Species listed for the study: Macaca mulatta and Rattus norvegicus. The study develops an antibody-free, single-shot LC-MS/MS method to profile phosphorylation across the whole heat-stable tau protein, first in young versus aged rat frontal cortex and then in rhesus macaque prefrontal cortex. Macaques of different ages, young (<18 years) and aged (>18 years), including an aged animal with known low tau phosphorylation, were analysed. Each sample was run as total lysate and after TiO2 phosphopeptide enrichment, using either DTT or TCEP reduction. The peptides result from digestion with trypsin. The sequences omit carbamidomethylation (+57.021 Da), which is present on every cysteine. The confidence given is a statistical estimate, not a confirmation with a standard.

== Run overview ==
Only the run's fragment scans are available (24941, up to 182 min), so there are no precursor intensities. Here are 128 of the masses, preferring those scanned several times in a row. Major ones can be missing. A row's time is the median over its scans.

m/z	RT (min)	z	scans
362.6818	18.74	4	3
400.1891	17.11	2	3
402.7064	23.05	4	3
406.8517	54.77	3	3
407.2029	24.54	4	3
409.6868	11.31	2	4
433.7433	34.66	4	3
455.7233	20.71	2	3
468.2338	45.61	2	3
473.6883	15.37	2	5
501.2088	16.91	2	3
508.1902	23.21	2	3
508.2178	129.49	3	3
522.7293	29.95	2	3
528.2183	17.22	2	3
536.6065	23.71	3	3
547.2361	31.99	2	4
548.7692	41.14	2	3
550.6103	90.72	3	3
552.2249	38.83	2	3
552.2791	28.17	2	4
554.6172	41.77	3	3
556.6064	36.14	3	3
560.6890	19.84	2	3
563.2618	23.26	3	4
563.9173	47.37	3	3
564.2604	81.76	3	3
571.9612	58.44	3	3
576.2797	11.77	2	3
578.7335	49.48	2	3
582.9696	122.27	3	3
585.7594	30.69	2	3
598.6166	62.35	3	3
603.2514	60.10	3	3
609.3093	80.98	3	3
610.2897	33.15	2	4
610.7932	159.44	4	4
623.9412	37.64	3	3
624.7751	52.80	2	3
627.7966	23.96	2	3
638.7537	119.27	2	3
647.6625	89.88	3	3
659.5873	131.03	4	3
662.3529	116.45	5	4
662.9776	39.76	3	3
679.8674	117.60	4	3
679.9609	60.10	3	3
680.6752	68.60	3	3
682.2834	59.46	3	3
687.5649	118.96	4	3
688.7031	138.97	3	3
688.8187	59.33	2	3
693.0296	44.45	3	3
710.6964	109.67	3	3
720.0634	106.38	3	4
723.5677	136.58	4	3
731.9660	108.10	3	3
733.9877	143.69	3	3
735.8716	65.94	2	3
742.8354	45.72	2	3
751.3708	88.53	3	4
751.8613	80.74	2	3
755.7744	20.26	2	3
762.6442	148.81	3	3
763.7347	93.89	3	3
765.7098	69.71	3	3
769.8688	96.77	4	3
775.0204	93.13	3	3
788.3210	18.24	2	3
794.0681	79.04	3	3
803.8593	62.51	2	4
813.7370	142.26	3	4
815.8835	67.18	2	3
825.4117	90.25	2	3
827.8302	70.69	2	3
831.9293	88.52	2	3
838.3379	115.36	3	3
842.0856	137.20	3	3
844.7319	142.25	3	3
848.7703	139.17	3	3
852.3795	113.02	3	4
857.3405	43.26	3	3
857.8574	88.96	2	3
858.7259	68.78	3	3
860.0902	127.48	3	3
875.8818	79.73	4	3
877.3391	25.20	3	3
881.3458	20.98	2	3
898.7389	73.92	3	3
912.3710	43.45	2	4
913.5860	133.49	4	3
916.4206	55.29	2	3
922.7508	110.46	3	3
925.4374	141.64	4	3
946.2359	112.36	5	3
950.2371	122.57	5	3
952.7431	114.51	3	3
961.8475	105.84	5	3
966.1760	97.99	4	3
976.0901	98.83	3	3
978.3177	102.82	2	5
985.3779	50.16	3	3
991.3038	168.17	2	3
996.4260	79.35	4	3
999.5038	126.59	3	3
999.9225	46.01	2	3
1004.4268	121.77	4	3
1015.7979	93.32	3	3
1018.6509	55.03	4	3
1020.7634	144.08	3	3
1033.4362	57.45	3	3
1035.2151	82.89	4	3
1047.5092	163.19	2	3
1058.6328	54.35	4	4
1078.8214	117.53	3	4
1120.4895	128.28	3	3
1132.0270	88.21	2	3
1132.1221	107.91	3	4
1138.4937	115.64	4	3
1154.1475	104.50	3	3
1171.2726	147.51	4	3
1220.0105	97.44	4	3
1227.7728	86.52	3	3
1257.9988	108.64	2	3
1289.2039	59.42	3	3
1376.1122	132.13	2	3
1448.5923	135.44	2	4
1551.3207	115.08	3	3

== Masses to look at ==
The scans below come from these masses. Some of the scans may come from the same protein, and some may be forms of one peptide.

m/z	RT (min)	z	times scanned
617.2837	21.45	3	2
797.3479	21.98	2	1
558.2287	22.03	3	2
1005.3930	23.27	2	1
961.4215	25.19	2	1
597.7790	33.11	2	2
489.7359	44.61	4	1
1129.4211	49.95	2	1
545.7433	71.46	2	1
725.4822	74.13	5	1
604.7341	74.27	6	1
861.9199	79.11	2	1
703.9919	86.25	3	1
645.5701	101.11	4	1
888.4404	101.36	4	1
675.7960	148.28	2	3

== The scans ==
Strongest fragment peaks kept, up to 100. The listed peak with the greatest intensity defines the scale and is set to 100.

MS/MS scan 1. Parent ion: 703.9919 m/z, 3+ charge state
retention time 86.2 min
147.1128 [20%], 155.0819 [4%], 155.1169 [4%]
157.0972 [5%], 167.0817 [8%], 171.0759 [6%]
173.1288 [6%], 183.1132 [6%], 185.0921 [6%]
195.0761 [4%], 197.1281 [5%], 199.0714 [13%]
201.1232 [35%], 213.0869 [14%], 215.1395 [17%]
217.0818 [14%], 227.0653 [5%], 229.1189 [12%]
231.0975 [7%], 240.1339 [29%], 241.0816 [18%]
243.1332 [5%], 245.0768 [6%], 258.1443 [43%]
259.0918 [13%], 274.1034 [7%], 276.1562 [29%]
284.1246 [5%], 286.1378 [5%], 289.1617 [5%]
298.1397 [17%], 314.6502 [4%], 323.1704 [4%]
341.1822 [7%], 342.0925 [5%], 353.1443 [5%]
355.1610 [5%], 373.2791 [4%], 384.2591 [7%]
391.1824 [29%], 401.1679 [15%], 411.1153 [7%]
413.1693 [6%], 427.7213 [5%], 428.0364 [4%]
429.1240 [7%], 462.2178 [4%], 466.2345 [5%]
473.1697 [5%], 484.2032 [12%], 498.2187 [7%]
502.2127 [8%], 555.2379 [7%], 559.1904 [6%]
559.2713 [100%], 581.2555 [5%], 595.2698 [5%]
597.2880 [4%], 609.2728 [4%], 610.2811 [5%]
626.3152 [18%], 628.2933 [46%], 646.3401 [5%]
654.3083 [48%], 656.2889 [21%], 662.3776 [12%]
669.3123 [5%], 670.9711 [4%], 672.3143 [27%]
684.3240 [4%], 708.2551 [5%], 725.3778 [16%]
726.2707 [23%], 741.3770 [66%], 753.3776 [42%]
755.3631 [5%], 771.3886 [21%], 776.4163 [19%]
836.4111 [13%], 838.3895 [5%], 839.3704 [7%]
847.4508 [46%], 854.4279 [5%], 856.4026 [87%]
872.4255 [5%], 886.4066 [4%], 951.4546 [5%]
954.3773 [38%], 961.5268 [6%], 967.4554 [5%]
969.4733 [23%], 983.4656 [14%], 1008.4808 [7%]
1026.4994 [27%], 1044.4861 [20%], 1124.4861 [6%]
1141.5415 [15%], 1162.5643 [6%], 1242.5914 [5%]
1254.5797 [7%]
Suggested sequence: EEEKGVVTNGLDLS[+79.9663]PADEK
Confidence in the match: confident, 99%
What each peak is: 559.2713 is y5 | 856.4026 is y8-H3PO4 | 741.3770 is y7-H3PO4 | 654.3083 is b6-H2O | 628.2933 is y6-H3PO4 | 258.1443 is y2-H2O | 753.3776 is b7-H2O | 954.3773 is y8 | 201.1232 is internal VT | 276.1562 is y2 | 391.1824 is y3 | 1026.4994 is y10-H3PO4 | 672.3143 is b6 | 726.2707 is y6 | 771.3886 is b7 | 147.1128 is y1 | 241.0816 is b2-H2O | 217.0818 is internal DE-CO | 259.0918 is b2 | 229.1189 is internal LD | 498.2187 is b4-H2O | 231.0975 is a2 | 384.2591 is internal KGVV | 555.2379 is b5-H2O | 1254.5797 is b12-NH3 | 183.1132 is internal VT-H2O | 173.1288 is internal VT-CO | 413.1693 is internal PADE | 1124.4861 is y10 | 245.0768 is internal DE | 286.1378 is internal GLD | 708.2551 is y6-H2O | 284.1246 is internal PAD | 854.4279 is b8-H2O | 157.0972 is internal GV | 227.0653 is internal DE-H2O | 427.7213 is b8-H2O 2+ | 872.4255 is b8 | 462.2178 is y4 | 314.6502 is y6-H3PO4 2+

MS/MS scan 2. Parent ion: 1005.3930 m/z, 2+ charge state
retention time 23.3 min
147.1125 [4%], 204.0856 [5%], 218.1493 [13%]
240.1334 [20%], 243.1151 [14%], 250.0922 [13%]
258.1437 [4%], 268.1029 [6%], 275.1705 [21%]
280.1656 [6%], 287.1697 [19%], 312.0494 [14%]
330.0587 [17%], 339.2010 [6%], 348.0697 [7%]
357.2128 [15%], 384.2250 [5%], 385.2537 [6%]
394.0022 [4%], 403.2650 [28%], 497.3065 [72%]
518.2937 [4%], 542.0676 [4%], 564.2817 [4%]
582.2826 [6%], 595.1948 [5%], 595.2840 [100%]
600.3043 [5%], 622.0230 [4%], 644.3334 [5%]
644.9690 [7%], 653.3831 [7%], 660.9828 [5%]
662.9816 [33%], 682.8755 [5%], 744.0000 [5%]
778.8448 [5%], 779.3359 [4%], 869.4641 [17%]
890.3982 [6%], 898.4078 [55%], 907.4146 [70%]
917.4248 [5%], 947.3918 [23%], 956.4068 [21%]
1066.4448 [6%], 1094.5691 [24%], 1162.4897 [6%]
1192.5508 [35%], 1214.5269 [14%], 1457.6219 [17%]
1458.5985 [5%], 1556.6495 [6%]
Suggested sequence: EKVGGEGGS[+79.9663]EEEGS[+79.9663]DKGAK
Confidence in the match: confident, 99%
What each peak is: 403.2650 is y4 | 275.1705 is y3 | 956.4068 is parent-H3PO4 2+ | 240.1334 is b2-H2O | 357.2128 is b3 | 218.1493 is y2 | 339.2010 is b3-H2O | 385.2537 is y4-H2O | 582.2826 is b6-H2O | 644.3334 is y7-H3PO4 | 147.1125 is y1 | 258.1437 is b2 | 518.2937 is y5

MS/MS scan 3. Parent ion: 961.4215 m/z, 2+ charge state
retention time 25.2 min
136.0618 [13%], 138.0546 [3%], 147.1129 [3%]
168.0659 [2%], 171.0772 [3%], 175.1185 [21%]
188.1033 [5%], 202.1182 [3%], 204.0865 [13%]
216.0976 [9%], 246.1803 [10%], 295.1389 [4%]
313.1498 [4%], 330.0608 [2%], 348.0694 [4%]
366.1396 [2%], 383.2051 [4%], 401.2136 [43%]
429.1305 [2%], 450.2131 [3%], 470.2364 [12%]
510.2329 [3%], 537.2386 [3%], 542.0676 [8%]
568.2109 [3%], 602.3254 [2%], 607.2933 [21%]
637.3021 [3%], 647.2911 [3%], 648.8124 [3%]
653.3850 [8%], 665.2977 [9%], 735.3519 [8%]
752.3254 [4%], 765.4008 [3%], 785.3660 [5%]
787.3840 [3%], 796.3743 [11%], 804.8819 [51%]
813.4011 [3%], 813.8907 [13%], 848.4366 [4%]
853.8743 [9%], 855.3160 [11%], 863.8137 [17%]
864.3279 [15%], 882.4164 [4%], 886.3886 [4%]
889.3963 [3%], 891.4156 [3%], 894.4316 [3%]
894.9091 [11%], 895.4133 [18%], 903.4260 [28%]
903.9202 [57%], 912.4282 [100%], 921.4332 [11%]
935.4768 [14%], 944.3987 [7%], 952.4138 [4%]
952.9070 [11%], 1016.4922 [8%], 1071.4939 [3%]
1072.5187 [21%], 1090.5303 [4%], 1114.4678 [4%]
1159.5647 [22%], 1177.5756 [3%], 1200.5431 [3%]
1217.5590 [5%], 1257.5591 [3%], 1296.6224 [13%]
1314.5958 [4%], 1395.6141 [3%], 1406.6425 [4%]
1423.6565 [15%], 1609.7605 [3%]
Suggested sequence: NTPSQHSHSIQHS[+79.9663]PER
Confidence in the match: confident, 99%
What each peak is: 912.4282 is parent-H3PO4 2+ | 804.8819 is y14-H3PO4 2+ | 401.2136 is y3 | 1159.5647 is y10-H3PO4 | 607.2933 is y5-H3PO4 | 175.1185 is y1 | 1072.5187 is y9-H3PO4 | 1296.6224 is y11-H3PO4 | 470.2364 is y4-H3PO4 | 952.9070 is parent-NH3 2+ | 216.0976 is b2 | 665.2977 is b6 | 853.8743 is y14 2+ | 735.3519 is y6-H3PO4 | 1217.5590 is b11 | 188.1033 is a2 | 295.1389 is b3-H2O | 313.1498 is b3 | 752.3254 is b7 | 848.4366 is y7-H3PO4 | 952.4138 is parent-H2O 2+ | 383.2051 is y3-H2O | 648.8124 is y11-H3PO4 2+ | 637.3021 is a6 | 889.3963 is b8 | 568.2109 is y4 | 1200.5431 is b11-NH3 | 647.2911 is b6-H2O | 1071.4939 is b10-H2O | 537.2386 is internal PSQHS | 510.2329 is b5-H2O

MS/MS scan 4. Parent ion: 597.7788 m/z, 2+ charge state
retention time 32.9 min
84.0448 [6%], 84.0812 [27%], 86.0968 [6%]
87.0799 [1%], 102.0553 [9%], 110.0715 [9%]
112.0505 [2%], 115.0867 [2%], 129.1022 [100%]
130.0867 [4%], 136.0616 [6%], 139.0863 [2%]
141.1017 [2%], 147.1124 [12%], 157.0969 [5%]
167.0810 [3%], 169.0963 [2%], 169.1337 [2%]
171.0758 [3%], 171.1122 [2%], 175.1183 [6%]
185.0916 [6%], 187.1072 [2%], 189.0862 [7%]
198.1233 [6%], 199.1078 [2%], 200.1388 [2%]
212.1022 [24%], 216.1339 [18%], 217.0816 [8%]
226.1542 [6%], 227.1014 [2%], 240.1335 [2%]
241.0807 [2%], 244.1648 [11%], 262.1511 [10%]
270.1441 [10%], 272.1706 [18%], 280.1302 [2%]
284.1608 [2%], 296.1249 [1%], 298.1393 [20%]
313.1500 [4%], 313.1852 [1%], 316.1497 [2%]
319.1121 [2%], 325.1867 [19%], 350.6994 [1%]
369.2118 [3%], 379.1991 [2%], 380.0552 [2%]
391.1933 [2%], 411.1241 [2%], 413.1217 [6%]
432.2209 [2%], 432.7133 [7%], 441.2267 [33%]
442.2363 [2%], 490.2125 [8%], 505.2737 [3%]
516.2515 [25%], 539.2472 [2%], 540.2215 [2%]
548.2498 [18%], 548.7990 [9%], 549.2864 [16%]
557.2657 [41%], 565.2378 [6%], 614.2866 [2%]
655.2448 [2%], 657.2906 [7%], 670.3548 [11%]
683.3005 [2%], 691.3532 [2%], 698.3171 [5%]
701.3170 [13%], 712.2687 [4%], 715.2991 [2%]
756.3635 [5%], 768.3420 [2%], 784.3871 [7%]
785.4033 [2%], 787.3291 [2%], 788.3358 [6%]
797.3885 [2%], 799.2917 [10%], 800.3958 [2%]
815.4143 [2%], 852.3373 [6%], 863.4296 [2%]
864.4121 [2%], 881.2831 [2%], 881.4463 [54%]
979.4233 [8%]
Suggested sequence: SKPNLPS[+79.9663]ESR
Confidence in the match: confident, 99%
What each peak is: 881.4463 is y8-H3PO4 | 557.2657 is y5-H3PO4 | 441.2267 is y8-H3PO4 2+ | 84.0812 is immonium K-NH3 | 325.1867 is internal PNL | 216.1339 is b2 | 670.3548 is y6-H3PO4 | 262.1511 is y2 | 102.0553 is immonium E | 979.4233 is y8 | 490.2125 is y8 2+ | 784.3871 is y7-H3PO4 | 198.1233 is b2-H2O | 84.0448 is immonium E-H2O | 175.1183 is y1 | 86.0968 is immonium L/I | 505.2737 is y9-H3PO4 2+ | 391.1933 is y3 | 787.3291 is b7-NH3 | 655.2448 is y5 | 199.1078 is b2-NH3 | 313.1852 is b3

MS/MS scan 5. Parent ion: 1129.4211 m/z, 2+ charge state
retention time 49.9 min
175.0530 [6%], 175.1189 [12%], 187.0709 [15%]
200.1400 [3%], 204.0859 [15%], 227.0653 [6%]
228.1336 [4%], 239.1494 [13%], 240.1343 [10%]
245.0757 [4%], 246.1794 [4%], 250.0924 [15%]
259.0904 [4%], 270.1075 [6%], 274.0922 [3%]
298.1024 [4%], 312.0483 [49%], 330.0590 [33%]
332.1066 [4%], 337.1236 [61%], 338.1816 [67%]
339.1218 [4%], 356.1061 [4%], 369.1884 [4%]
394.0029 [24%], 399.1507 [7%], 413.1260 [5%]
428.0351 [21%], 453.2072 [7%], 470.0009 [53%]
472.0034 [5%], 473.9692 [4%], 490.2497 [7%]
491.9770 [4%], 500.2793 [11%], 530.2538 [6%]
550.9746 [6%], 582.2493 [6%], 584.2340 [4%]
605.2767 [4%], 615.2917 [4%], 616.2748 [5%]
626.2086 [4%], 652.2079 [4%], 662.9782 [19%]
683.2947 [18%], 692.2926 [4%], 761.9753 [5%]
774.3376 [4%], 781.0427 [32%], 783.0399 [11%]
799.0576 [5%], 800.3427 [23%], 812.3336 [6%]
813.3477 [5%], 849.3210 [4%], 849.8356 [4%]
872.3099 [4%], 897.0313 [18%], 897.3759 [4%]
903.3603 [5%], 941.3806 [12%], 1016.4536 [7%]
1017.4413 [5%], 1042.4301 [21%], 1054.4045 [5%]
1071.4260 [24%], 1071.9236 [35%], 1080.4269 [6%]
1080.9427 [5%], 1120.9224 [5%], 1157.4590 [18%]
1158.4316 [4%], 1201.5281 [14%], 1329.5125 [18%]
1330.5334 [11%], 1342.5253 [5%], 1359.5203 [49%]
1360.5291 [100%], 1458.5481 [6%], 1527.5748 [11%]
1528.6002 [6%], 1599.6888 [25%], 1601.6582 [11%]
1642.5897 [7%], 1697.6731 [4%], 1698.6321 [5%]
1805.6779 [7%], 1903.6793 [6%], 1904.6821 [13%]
Suggested sequence: QKFNDS[+79.9663]EGDDTEETEDYR
Confidence in the match: confident, 99%
What each peak is: 338.1816 is y2 | 1042.4301 is y8 | 683.2947 is y5 | 1329.5125 is y11 | 1157.4590 is y9 | 239.1494 is b2-H2O | 941.3806 is y7 | 175.1189 is y1 | 1527.5748 is y13-H3PO4 | 240.1343 is b2-NH3 | 1642.5897 is y14-H3PO4 | 453.2072 is y3 | 582.2493 is y4 | 812.3336 is y6 | 1458.5481 is y12 | 1080.4269 is parent-H3PO4 2+ | 616.2748 is b5-NH3 | 1120.9224 is parent-NH3 2+ | 332.1066 is internal DDT | 615.2917 is b5-H2O

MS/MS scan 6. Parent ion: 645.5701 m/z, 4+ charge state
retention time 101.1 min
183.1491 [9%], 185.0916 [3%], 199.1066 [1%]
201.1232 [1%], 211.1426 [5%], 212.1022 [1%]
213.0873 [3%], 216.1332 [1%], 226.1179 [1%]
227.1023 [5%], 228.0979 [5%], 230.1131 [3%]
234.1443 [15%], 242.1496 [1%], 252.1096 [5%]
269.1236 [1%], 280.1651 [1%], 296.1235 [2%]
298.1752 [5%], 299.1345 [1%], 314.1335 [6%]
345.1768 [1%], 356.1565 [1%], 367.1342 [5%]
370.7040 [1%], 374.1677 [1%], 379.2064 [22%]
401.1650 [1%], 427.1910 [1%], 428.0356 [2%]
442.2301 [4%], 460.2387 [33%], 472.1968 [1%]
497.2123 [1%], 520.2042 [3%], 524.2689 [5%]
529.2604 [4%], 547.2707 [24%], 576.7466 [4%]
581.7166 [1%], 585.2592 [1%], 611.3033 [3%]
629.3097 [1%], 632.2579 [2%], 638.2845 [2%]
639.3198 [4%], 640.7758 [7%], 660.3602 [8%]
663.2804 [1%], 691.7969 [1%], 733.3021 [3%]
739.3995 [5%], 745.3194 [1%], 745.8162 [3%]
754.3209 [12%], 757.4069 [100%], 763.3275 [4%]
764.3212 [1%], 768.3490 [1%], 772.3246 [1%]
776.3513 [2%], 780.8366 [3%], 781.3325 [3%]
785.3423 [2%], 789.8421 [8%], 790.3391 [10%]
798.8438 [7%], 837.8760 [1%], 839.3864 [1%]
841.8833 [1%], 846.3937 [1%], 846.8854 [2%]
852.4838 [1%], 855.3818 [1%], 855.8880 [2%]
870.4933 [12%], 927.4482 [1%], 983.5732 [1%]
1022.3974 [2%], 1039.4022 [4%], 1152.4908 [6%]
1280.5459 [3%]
Suggested sequence: HNDGKEENDIQTGSALLPLSPESK
Confidence in the match: confident, 99%
What each peak is: 757.4069 is y7 | 460.2387 is y4 | 547.2707 is y5 | 379.2064 is y7 2+ | 234.1443 is y2 | 754.3209 is b14-H2O 2+ | 870.4933 is y8 | 790.3391 is b15-NH3 2+ | 183.1491 is internal LP-CO | 660.3602 is y6 | 789.8421 is b15-H2O 2+ | 640.7758 is b11 2+ | 798.8438 is b15 2+ | 314.1335 is internal SPE | 1152.4908 is b10 | 298.1752 is internal PLS | 227.1023 is internal PE | 211.1426 is internal LP | 524.2689 is internal PLSPE | 739.3995 is y7-H2O | 252.1096 is b2 | 367.1342 is b3 | 1039.4022 is b9 | 529.2604 is y5-H2O | 576.7466 is b10 2+ | 763.3275 is b14 2+ | 442.2301 is y4-H2O | 1280.5459 is b11 | 185.0916 is internal SP | 611.3033 is y23 4+ | 520.2042 is b9 2+ | 230.1131 is internal QT | 632.2579 is b11-NH3 2+ | 855.8880 is b16 2+ isotope | 296.1235 is internal SPE-H2O | 242.1496 is internal IQ | 201.1232 is internal LS | 401.1650 is internal SPES | 216.1332 is y2-H2O | 345.1768 is y3-H2O | 855.3818 is b16 2+ | 212.1022 is internal QT-H2O | 983.5732 is y9 | 852.4838 is y8-H2O | 280.1651 is internal PLS-H2O | 199.1066 is internal PE-CO | 663.2804 is b6-H2O | 374.1677 is internal QTGS

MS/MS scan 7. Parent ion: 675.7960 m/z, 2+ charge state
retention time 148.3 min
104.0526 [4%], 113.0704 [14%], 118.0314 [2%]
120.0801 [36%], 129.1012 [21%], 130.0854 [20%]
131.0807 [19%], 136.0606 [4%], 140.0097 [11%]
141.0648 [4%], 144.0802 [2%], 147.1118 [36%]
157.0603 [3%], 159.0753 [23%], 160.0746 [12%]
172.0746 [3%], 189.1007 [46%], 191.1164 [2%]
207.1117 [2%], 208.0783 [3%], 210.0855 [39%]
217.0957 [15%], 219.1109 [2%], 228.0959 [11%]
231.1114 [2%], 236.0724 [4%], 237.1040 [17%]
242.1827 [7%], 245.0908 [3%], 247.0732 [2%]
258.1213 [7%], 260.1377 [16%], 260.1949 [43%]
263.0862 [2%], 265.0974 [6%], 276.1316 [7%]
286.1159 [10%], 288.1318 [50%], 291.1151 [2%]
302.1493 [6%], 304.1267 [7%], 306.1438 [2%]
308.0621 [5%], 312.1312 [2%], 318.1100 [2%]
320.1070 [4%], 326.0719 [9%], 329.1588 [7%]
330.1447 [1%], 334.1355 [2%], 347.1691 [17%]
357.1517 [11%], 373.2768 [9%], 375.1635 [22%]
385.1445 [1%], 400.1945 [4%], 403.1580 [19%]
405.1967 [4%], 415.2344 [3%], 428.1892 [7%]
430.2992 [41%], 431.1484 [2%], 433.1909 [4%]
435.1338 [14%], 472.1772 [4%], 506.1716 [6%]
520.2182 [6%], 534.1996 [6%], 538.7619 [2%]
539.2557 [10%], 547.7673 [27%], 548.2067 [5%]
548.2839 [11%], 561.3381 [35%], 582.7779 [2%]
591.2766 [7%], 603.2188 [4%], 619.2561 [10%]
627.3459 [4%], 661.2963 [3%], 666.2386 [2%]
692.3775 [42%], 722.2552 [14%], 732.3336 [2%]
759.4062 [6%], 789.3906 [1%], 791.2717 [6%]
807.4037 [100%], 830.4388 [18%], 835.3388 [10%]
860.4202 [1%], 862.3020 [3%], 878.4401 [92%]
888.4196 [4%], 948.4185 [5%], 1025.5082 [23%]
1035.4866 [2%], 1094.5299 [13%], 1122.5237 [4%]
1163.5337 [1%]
Suggested sequence: ASS[+79.9663]FADMMGILK
Confidence in the match: confident, 99%
What each peak is: 807.4037 is y7 | 878.4401 is y8 | 260.1949 is y2 | 692.3775 is y6 | 430.2992 is y4 | 120.0801 is immonium F | 147.1118 is y1 | 561.3381 is y5 | 547.7673 is y10-H3PO4 2+ | 159.0753 is b2 | 1025.5082 is y9 | 375.1635 is b4-H3PO4 | 129.1012 is y1-H2O | 130.0854 is y1-NH3 | 131.0807 is a2 | 435.1338 is internal DMMG | 1094.5299 is y10-H3PO4 | 228.0959 is b3-H3PO4 | 326.0719 is b3 | 373.2768 is y3 | 242.1827 is y2-H2O | 302.1493 is internal MGI | 308.0621 is b3-H2O | 320.1070 is internal MMG | 433.1909 is internal MMGI | 104.0526 is immonium M | 141.0648 is b2-H2O | 415.2344 is internal MGIL | 219.1109 is internal FA | 191.1164 is internal FA-CO | 334.1355 is internal FAD | 247.0732 is internal DM | 318.1100 is internal ADM | 263.0862 is internal MM | 789.3906 is y7-H2O

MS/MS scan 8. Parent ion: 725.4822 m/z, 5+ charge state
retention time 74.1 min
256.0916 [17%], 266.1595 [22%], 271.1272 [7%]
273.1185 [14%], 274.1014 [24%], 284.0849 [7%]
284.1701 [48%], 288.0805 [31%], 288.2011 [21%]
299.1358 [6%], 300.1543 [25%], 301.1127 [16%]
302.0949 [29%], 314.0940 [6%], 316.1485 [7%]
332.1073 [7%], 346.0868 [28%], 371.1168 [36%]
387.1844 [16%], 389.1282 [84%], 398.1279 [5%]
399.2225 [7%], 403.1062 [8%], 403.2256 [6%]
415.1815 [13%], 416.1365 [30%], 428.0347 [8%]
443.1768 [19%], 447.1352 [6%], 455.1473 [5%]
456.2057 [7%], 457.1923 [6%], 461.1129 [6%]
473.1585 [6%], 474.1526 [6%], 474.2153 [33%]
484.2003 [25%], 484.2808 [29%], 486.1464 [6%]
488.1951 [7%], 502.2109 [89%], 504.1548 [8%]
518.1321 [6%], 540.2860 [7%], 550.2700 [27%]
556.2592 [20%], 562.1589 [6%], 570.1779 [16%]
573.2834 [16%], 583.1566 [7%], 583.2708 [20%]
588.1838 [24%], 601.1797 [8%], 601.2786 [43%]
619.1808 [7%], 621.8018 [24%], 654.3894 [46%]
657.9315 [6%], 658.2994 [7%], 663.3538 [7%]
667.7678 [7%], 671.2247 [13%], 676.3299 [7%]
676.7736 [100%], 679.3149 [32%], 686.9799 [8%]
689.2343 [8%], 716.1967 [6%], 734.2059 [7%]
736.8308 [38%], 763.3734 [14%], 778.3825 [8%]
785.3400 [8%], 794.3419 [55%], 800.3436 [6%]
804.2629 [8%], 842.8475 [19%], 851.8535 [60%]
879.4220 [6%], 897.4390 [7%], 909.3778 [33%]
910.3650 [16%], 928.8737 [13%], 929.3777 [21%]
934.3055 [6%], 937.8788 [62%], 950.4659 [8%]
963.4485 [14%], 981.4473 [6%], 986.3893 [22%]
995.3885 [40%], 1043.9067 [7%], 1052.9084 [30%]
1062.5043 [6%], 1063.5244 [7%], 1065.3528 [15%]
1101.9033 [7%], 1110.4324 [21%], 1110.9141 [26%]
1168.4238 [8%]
Suggested sequence: SDADLVGGGEDGDTDDDDGDDDDDDRDSDGLSIHK
Confidence in the match: confident, 99%
What each peak is: 502.2109 is b5 | 389.1282 is b4 | 937.8788 is y17 2+ | 851.8535 is y15 2+ | 794.3419 is y14 2+ | 284.1701 is y2 | 654.3894 is y6 | 601.2786 is b6 | 995.3885 is y18 2+ | 736.8308 is y13 2+ | 371.1168 is b4-H2O | 909.3778 is y16 2+ | 474.2153 is a5 | 679.3149 is y12 2+ | 288.0805 is internal DGD | 1052.9084 is y19 2+ | 302.0949 is internal DAD | 484.2808 is y4 | 346.0868 is internal DDD | 300.1543 is internal ADL | 484.2003 is b5-H2O | 274.1014 is b3 | 621.8018 is y11 2+ | 986.3893 is y18-H2O 2+ | 266.1595 is y2-H2O | 929.3777 is y17-H2O 2+ isotope | 583.2708 is b6-H2O | 842.8475 is y15-H2O 2+ | 256.0916 is b3-H2O | 301.1127 is internal GGGE | 573.2834 is a6 | 928.8737 is y17-H2O 2+ | 415.1815 is internal DADL | 403.1062 is internal DDDG | 785.3400 is y14-H2O 2+ | 332.1073 is internal DTD | 399.2225 is internal ADLV | 658.2994 is b7 | 1101.9033 is y20-NH3 2+ | 1043.9067 is y19-H2O 2+ | 314.0940 is internal DTD-H2O | 447.1352 is internal DTDD | 461.1129 is internal DDDD

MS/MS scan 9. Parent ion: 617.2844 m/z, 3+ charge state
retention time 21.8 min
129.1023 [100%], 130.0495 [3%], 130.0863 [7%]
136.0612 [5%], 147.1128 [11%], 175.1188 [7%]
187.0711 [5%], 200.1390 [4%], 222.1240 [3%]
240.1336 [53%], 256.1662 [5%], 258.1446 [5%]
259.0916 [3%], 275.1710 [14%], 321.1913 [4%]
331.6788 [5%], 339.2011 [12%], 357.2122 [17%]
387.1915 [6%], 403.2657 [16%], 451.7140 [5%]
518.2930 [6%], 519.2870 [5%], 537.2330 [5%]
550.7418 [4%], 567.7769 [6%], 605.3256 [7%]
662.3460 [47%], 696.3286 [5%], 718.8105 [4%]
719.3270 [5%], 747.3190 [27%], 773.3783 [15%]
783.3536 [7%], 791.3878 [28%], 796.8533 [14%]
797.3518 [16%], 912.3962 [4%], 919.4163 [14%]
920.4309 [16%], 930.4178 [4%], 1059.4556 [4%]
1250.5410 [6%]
Against scan 2, the neutral mass is about 159.94 Da lighter. The peaks in common include scan 2's b2, b3, y1, y3, y4 and y5.
Suggested sequence: EKVGGEGGSEEEGSDKGAK
Confidence in the match: confident, 99%
What each peak is: 129.1023 is y1-H2O | 240.1336 is b2-H2O | 662.3460 is y7 | 791.3878 is y8 | 747.3190 is y16 2+ | 357.2122 is b3 | 403.2657 is y4 | 920.4309 is y9 | 797.3518 is y17 2+ isotope | 773.3783 is y8-H2O | 796.8533 is y17 2+ | 275.1710 is y3 | 339.2011 is b3-H2O | 147.1128 is y1 | 605.3256 is y6 | 130.0863 is y1-NH3 | 1250.5410 is y13 | 387.1915 is y8-H2O 2+ | 518.2930 is y5 | 258.1446 is b2 | 451.7140 is y9-H2O 2+ | 187.0711 is internal GE | 331.6788 is y7 2+ | 696.3286 is b8-H2O | 200.1390 is y2-H2O | 912.3962 is b10-H2O | 1059.4556 is b11 | 718.8105 is y15 2+ | 930.4178 is b10 | 259.0916 is internal EE

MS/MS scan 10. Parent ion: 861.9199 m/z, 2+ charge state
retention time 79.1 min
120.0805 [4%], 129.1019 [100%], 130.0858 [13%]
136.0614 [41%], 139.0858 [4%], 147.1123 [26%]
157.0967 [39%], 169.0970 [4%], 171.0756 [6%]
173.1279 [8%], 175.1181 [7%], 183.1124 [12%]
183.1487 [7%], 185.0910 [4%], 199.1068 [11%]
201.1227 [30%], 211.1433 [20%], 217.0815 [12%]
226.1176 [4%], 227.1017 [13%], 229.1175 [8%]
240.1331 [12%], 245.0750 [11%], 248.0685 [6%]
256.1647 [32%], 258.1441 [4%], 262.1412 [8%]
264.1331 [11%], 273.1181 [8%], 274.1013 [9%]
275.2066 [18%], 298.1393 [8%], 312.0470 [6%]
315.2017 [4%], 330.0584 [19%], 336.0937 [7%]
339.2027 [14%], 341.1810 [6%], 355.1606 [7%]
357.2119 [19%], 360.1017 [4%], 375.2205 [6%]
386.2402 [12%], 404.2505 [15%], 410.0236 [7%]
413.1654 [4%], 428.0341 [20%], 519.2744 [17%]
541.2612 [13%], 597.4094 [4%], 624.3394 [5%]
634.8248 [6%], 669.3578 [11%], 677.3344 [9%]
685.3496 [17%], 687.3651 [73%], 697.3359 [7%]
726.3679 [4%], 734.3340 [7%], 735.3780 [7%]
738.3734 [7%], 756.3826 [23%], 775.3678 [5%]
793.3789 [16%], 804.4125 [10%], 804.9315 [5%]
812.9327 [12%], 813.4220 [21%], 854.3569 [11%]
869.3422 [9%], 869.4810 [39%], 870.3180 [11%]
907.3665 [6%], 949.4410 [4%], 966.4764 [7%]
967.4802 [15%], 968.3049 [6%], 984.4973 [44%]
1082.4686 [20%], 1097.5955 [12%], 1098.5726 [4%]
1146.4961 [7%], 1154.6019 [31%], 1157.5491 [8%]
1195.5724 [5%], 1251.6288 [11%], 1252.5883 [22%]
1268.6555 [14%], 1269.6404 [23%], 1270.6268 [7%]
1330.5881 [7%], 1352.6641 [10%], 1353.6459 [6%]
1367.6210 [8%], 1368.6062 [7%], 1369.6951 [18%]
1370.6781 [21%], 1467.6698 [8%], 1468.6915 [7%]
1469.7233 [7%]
Suggested sequence: GVVTNGLDLS[+79.9663]PADEKK
Confidence in the match: confident, 99%
What each peak is: 129.1019 is a2 | 687.3651 is y6 | 984.4973 is y9-H3PO4 | 157.0967 is b2 | 869.4810 is b9 | 256.1647 is b3 | 1154.6019 is y11-H3PO4 | 201.1227 is internal VT | 147.1123 is y1 | 756.3826 is b8 | 1252.5883 is y11 | 1082.4686 is y9 | 357.2119 is b4 | 1369.6951 is y13-H3PO4 | 275.2066 is y2 | 685.3496 is y13-H3PO4 2+ | 519.2744 is y4 | 404.2505 is y3 | 339.2027 is b4-H2O | 1268.6555 is y12-H3PO4 | 130.0858 is y1-NH3 | 541.2612 is internal PADEK | 812.9327 is parent-H3PO4 2+ | 1097.5955 is y10-H3PO4 | 183.1124 is internal VT-H2O | 240.1331 is internal EK-H2O | 217.0815 is internal DE-CO | 386.2402 is y3-H2O | 245.0750 is internal DE | 669.3578 is y6-H2O | 854.3569 is y7 | 173.1279 is internal VT-CO | 229.1175 is internal LD | 273.1181 is internal TNG | 1467.6698 is y13 | 734.3340 is y13 2+ | 336.0937 is internal S[+79.9663]PA | 738.3734 is b8-H2O | 634.8248 is y12-H3PO4 2+ | 624.3394 is b7-NH3 | 1195.5724 is y10 | 775.3678 is y14-NH3 2+ | 139.0858 is b2-H2O | 258.1441 is internal EK | 413.1654 is internal PADE | 949.4410 is y8-H2O | 169.0970 is internal PA

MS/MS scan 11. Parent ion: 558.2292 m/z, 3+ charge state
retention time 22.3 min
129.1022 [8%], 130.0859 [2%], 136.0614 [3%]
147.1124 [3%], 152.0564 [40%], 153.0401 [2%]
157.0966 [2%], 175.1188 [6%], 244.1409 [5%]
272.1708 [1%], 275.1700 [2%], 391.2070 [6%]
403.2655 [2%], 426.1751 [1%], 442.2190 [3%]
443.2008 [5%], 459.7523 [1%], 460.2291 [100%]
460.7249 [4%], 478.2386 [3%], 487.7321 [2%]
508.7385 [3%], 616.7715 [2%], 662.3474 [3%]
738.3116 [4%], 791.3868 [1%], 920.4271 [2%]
Relative to scan 2, the neutral mass is about 337.11 Da lighter. The peaks in common include that scan's y1, y3 and y4.
Suggested sequence: VGGEGGS[+79.9663]EEEGSDKGAK
Confidence in the match: confident, 99%
What each peak is: 129.1022 is a2 | 738.3116 is y16-H3PO4 2+ | 662.3474 is y7 | 147.1124 is y1 | 157.0966 is b2 | 616.7715 is y13-H3PO4 2+ | 403.2655 is y4 | 275.1700 is y3 | 130.0859 is y1-NH3 | 920.4271 is y9 | 791.3868 is y8

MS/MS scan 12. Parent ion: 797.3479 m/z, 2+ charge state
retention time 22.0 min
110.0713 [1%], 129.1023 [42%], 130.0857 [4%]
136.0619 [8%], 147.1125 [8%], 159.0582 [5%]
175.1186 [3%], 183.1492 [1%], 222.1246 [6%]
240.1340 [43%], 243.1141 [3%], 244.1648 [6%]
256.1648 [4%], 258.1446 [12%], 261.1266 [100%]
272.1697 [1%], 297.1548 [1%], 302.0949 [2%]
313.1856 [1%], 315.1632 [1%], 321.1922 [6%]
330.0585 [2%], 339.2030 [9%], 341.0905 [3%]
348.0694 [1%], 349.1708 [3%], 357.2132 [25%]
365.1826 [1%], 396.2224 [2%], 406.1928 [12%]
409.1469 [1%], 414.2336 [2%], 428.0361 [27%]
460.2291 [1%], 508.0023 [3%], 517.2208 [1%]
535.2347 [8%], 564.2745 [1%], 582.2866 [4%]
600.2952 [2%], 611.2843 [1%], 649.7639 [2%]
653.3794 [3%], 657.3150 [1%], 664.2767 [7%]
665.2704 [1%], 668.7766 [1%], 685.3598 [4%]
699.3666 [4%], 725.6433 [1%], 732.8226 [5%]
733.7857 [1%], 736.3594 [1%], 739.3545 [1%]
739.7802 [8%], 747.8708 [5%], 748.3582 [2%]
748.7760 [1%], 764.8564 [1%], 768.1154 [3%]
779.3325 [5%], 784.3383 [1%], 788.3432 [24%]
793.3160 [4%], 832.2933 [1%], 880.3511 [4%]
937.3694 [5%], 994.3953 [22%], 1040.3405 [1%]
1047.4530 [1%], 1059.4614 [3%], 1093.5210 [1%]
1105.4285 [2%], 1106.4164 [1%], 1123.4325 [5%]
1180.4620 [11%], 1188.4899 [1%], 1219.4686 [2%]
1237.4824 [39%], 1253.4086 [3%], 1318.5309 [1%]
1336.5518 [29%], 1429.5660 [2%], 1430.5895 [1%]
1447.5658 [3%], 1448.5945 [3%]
Relative to scan 9, this peptide measures about 256.15 Da lighter. Shared peaks include scan 9's b2, b3, b11 and y1. Moved by the same mass: that scan's y6 to 349.1708 (y3 here), y7 to 406.1928 (y4 here), y8 to 535.2347 (y5 here), y9 to 664.2767 (y6 here), y13 to 994.3953 (y10 here).
Suggested sequence: EKVGGEGGSEEEGSDK
Confidence in the match: confident, 99%
What each peak is: 240.1340 is b2-H2O | 129.1023 is y1-H2O | 1237.4824 is y13 | 1336.5518 is y14 | 357.2132 is b3 | 788.3432 is parent-H2O 2+ | 994.3953 is y10 | 406.1928 is y4 | 258.1446 is b2 | 1180.4620 is y12 | 339.2030 is b3-H2O | 147.1125 is y1 | 535.2347 is y5 | 664.2767 is y6 | 732.8226 is y15 2+ | 1123.4325 is y11 | 937.3694 is y9 | 880.3511 is y8 | 793.3160 is y7 | 582.2866 is b6-H2O | 130.0857 is y1-NH3 | 1447.5658 is b15 | 1059.4614 is b11 | 349.1708 is y3 | 396.2224 is b4-H2O | 414.2336 is b4 | 600.2952 is b6 | 1429.5660 is b15-H2O | 1219.4686 is y13-H2O | 1105.4285 is y11-H2O | 668.7766 is y14 2+ | 784.3383 is b9-NH3 | 517.2208 is y5-H2O | 1318.5309 is y14-H2O | 657.3150 is b7 | 1188.4899 is b12 | 1106.4164 is y11-NH3

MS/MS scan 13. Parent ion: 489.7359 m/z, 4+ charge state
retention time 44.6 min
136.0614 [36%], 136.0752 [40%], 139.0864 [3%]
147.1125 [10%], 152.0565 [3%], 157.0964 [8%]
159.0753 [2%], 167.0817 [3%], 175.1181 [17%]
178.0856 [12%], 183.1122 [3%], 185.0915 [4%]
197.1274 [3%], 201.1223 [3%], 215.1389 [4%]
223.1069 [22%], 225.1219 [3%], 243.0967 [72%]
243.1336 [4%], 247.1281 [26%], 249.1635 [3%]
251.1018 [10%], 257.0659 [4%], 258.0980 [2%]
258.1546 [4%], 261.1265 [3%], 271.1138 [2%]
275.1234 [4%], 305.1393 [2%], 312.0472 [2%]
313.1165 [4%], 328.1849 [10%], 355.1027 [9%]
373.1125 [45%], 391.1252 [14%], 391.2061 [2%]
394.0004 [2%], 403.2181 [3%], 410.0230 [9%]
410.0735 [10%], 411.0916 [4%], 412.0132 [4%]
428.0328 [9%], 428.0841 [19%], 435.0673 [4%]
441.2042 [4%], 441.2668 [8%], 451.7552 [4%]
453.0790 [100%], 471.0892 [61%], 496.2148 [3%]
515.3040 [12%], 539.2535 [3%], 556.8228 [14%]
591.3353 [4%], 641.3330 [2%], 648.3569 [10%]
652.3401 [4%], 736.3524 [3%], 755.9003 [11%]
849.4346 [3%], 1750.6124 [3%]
Suggested sequence: YSPSQNS[+79.9663]PIHHIPSRR
Confidence in the match: confident, 99%
What each peak is: 136.0752 is immonium Y | 223.1069 is a2 | 175.1181 is y1 | 556.8228 is y9 2+ | 515.3040 is y4 | 755.9003 is y13-H3PO4 2+ | 648.3569 is y11-H3PO4 2+ | 251.1018 is b2 | 451.7552 is y7 2+ | 591.3353 is y10-H3PO4 2+ | 258.1546 is y4 2+

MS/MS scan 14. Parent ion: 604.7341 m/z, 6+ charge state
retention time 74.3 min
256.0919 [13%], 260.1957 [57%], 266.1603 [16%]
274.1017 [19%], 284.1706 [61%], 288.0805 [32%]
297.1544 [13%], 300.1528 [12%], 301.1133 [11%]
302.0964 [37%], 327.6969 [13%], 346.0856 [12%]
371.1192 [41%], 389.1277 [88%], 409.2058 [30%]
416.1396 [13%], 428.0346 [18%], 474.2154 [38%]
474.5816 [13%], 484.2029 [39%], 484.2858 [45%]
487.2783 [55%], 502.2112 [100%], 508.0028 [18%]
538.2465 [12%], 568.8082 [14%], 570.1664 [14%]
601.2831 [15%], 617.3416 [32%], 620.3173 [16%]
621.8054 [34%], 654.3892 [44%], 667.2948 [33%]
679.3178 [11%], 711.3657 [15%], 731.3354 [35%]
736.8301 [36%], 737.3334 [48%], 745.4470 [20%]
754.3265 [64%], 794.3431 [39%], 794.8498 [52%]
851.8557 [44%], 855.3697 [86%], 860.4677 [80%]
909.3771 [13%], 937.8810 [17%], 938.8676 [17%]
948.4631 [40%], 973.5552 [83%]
The same neutral mass as scan 8, at another charge and at about the same time. The peaks in common include that scan's y6, y11 2+, y12 2+, y13 2+, y14 2+, y15 2+, y16 2+ and y17 2+.
Suggested sequence: SDADLVGGGEDGDTDDDDGDDDDDDRDSDGLSIHK
Confidence in the match: probable, 90%
What each peak is: 502.2112 is b5 | 389.1277 is b4 | 754.3265 is b9-H2O | 284.1706 is y2 | 794.8498 is y14 2+ isotope | 737.3334 is y13 2+ isotope | 484.2858 is y4 | 654.3892 is y6 | 851.8557 is y15 2+ | 371.1192 is b4-H2O | 794.3431 is y14 2+ | 484.2029 is b5-H2O | 474.2154 is a5 | 302.0964 is internal DAD | 736.8301 is y13 2+ | 621.8054 is y11 2+ | 288.0805 is internal DGD | 274.1017 is b3 | 937.8810 is y17 2+ | 266.1603 is y2-H2O | 601.2831 is b6 | 256.0919 is b3-H2O | 909.3771 is y16 2+ | 327.6969 is y6 2+ | 346.0856 is internal DDD | 300.1528 is internal ADL | 679.3178 is y12 2+ | 301.1133 is internal GGGE

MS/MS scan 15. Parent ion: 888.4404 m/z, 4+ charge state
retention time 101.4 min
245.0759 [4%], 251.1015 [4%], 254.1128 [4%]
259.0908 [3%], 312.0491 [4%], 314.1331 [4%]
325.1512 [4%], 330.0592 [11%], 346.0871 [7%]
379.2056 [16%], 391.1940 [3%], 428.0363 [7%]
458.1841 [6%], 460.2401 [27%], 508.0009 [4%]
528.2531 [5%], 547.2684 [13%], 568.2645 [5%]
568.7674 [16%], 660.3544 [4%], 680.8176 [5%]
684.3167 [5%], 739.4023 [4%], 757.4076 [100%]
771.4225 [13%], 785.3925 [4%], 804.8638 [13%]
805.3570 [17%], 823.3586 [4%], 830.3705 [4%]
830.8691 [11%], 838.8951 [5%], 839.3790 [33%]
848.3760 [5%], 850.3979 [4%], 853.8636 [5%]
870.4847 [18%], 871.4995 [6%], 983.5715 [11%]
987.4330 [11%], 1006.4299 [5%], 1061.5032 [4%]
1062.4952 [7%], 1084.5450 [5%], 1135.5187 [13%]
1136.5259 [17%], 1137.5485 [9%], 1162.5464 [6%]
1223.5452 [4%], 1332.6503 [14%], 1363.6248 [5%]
Suggested sequence: SPSAN[+0.9840]GLSQKHNDGKEENDIQTGSALLPLSPESK isolated at M+1
Confidence in the match: possible, 45%
Also possible: SPSANGLSQKHNDGKEENDIQTGSALLPLSPESK isolated at M+2 (unlikely, 5%)
Either deamidation, or the instrument picked a heavier isotope.
What each peak is (top candidate): 757.4076 is y7 | 460.2401 is y4 | 870.4847 is y8 | 379.2056 is y7 2+ | 547.2684 is y5 | 983.5715 is y9 | 458.1841 is b5 | 325.1512 is b4-H2O | 739.4023 is y7-H2O | 254.1128 is b3-H2O | 314.1331 is internal SPE | 660.3544 is y6 | 259.0908 is internal EE

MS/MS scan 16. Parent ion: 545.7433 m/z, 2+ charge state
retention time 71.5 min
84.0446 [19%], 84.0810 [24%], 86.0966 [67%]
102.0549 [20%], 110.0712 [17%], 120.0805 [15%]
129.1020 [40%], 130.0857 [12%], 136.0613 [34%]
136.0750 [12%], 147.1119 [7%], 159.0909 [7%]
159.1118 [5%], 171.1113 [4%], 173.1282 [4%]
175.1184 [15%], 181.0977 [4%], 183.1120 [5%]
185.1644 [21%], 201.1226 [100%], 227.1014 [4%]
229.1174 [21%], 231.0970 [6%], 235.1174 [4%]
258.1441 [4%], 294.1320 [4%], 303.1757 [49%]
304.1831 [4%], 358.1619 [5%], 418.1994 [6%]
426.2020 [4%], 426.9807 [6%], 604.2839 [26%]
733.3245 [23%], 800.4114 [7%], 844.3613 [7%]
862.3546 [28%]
Suggested sequence: DLEEWN[+0.9840]QR
Confidence in the match: probable, 95%
What each peak is: 201.1226 is a2 | 86.0966 is immonium L/I | 303.1757 is y2 | 862.3546 is y6 | 604.2839 is y4 | 733.3245 is y5 | 229.1174 is b2 | 102.0549 is immonium E | 84.0446 is immonium E-H2O | 175.1184 is y1 | 159.0909 is immonium W | 844.3613 is y6-H2O | 418.1994 is y3 | 358.1619 is b3 | 294.1320 is y4-NH3 2+

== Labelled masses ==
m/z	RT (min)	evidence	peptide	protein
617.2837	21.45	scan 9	EKVGGEGGSEEEGSDKGAK	NEFM
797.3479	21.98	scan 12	EKVGGEGGSEEEGSDK	NEFM
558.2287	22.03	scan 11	VGGEGGS[+79.9663]EEEGSDKGAK	NEFM
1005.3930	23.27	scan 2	EKVGGEGGS[+79.9663]EEEGS[+79.9663]DKGAK	NEFM
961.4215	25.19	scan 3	NTPSQHSHSIQHS[+79.9663]PER	BCLAF1
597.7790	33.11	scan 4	SKPNLPS[+79.9663]ESR	SRSF4
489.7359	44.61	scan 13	YSPSQNS[+79.9663]PIHHIPSRR	BCLAF1
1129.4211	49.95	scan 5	QKFNDS[+79.9663]EGDDTEETEDYR	BCLAF1
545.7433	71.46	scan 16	DLEEWN[+0.9840]QR	CLTB
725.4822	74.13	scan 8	SDADLVGGGEDGDTDDDDGDDDDDDRDSDGLSIHK	PTPRZ1
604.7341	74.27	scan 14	SDADLVGGGEDGDTDDDDGDDDDDDRDSDGLSIHK	PTPRZ1
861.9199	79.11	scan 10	GVVTNGLDLS[+79.9663]PADEKK	NEFM
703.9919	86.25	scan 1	EEEKGVVTNGLDLS[+79.9663]PADEK	NEFM
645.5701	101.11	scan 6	HNDGKEENDIQTGSALLPLSPESK	PTPRZ1
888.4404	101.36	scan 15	SPSAN[+0.9840]GLSQKHNDGKEENDIQTGSALLPLSPESK isolated at M+1 (only a guess)	PTPRZ1, if the peptide is right
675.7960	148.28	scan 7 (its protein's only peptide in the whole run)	ASS[+79.9663]FADMMGILK	Mitochondrial fission regulator (G7MHQ0) (rests on one peptide)

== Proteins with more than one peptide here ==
- Scans 1, 2, 9, 10, 11 and 12: 5 peptides of Neurofilament medium polypeptide (NEFM, F6XT64). These scans cover residues 778-796 and 827-846 of its 919 residues.
- Scans 3, 5 and 13: 3 peptides of BCL2 associated transcription factor 1 (BCLAF1, H9G2F9). These scans cover residues 256-271, 284-299 and 392-409 of its 921 residues.
- Scans 6, 8 and 14: 2 peptides of Receptor-type tyrosine-protein phosphatase zeta (PTPRZ1, F7DJJ9). These scans cover residues 1411-1445 and 1519-1542 of its 2319 residues. Scan 15 may belong here too.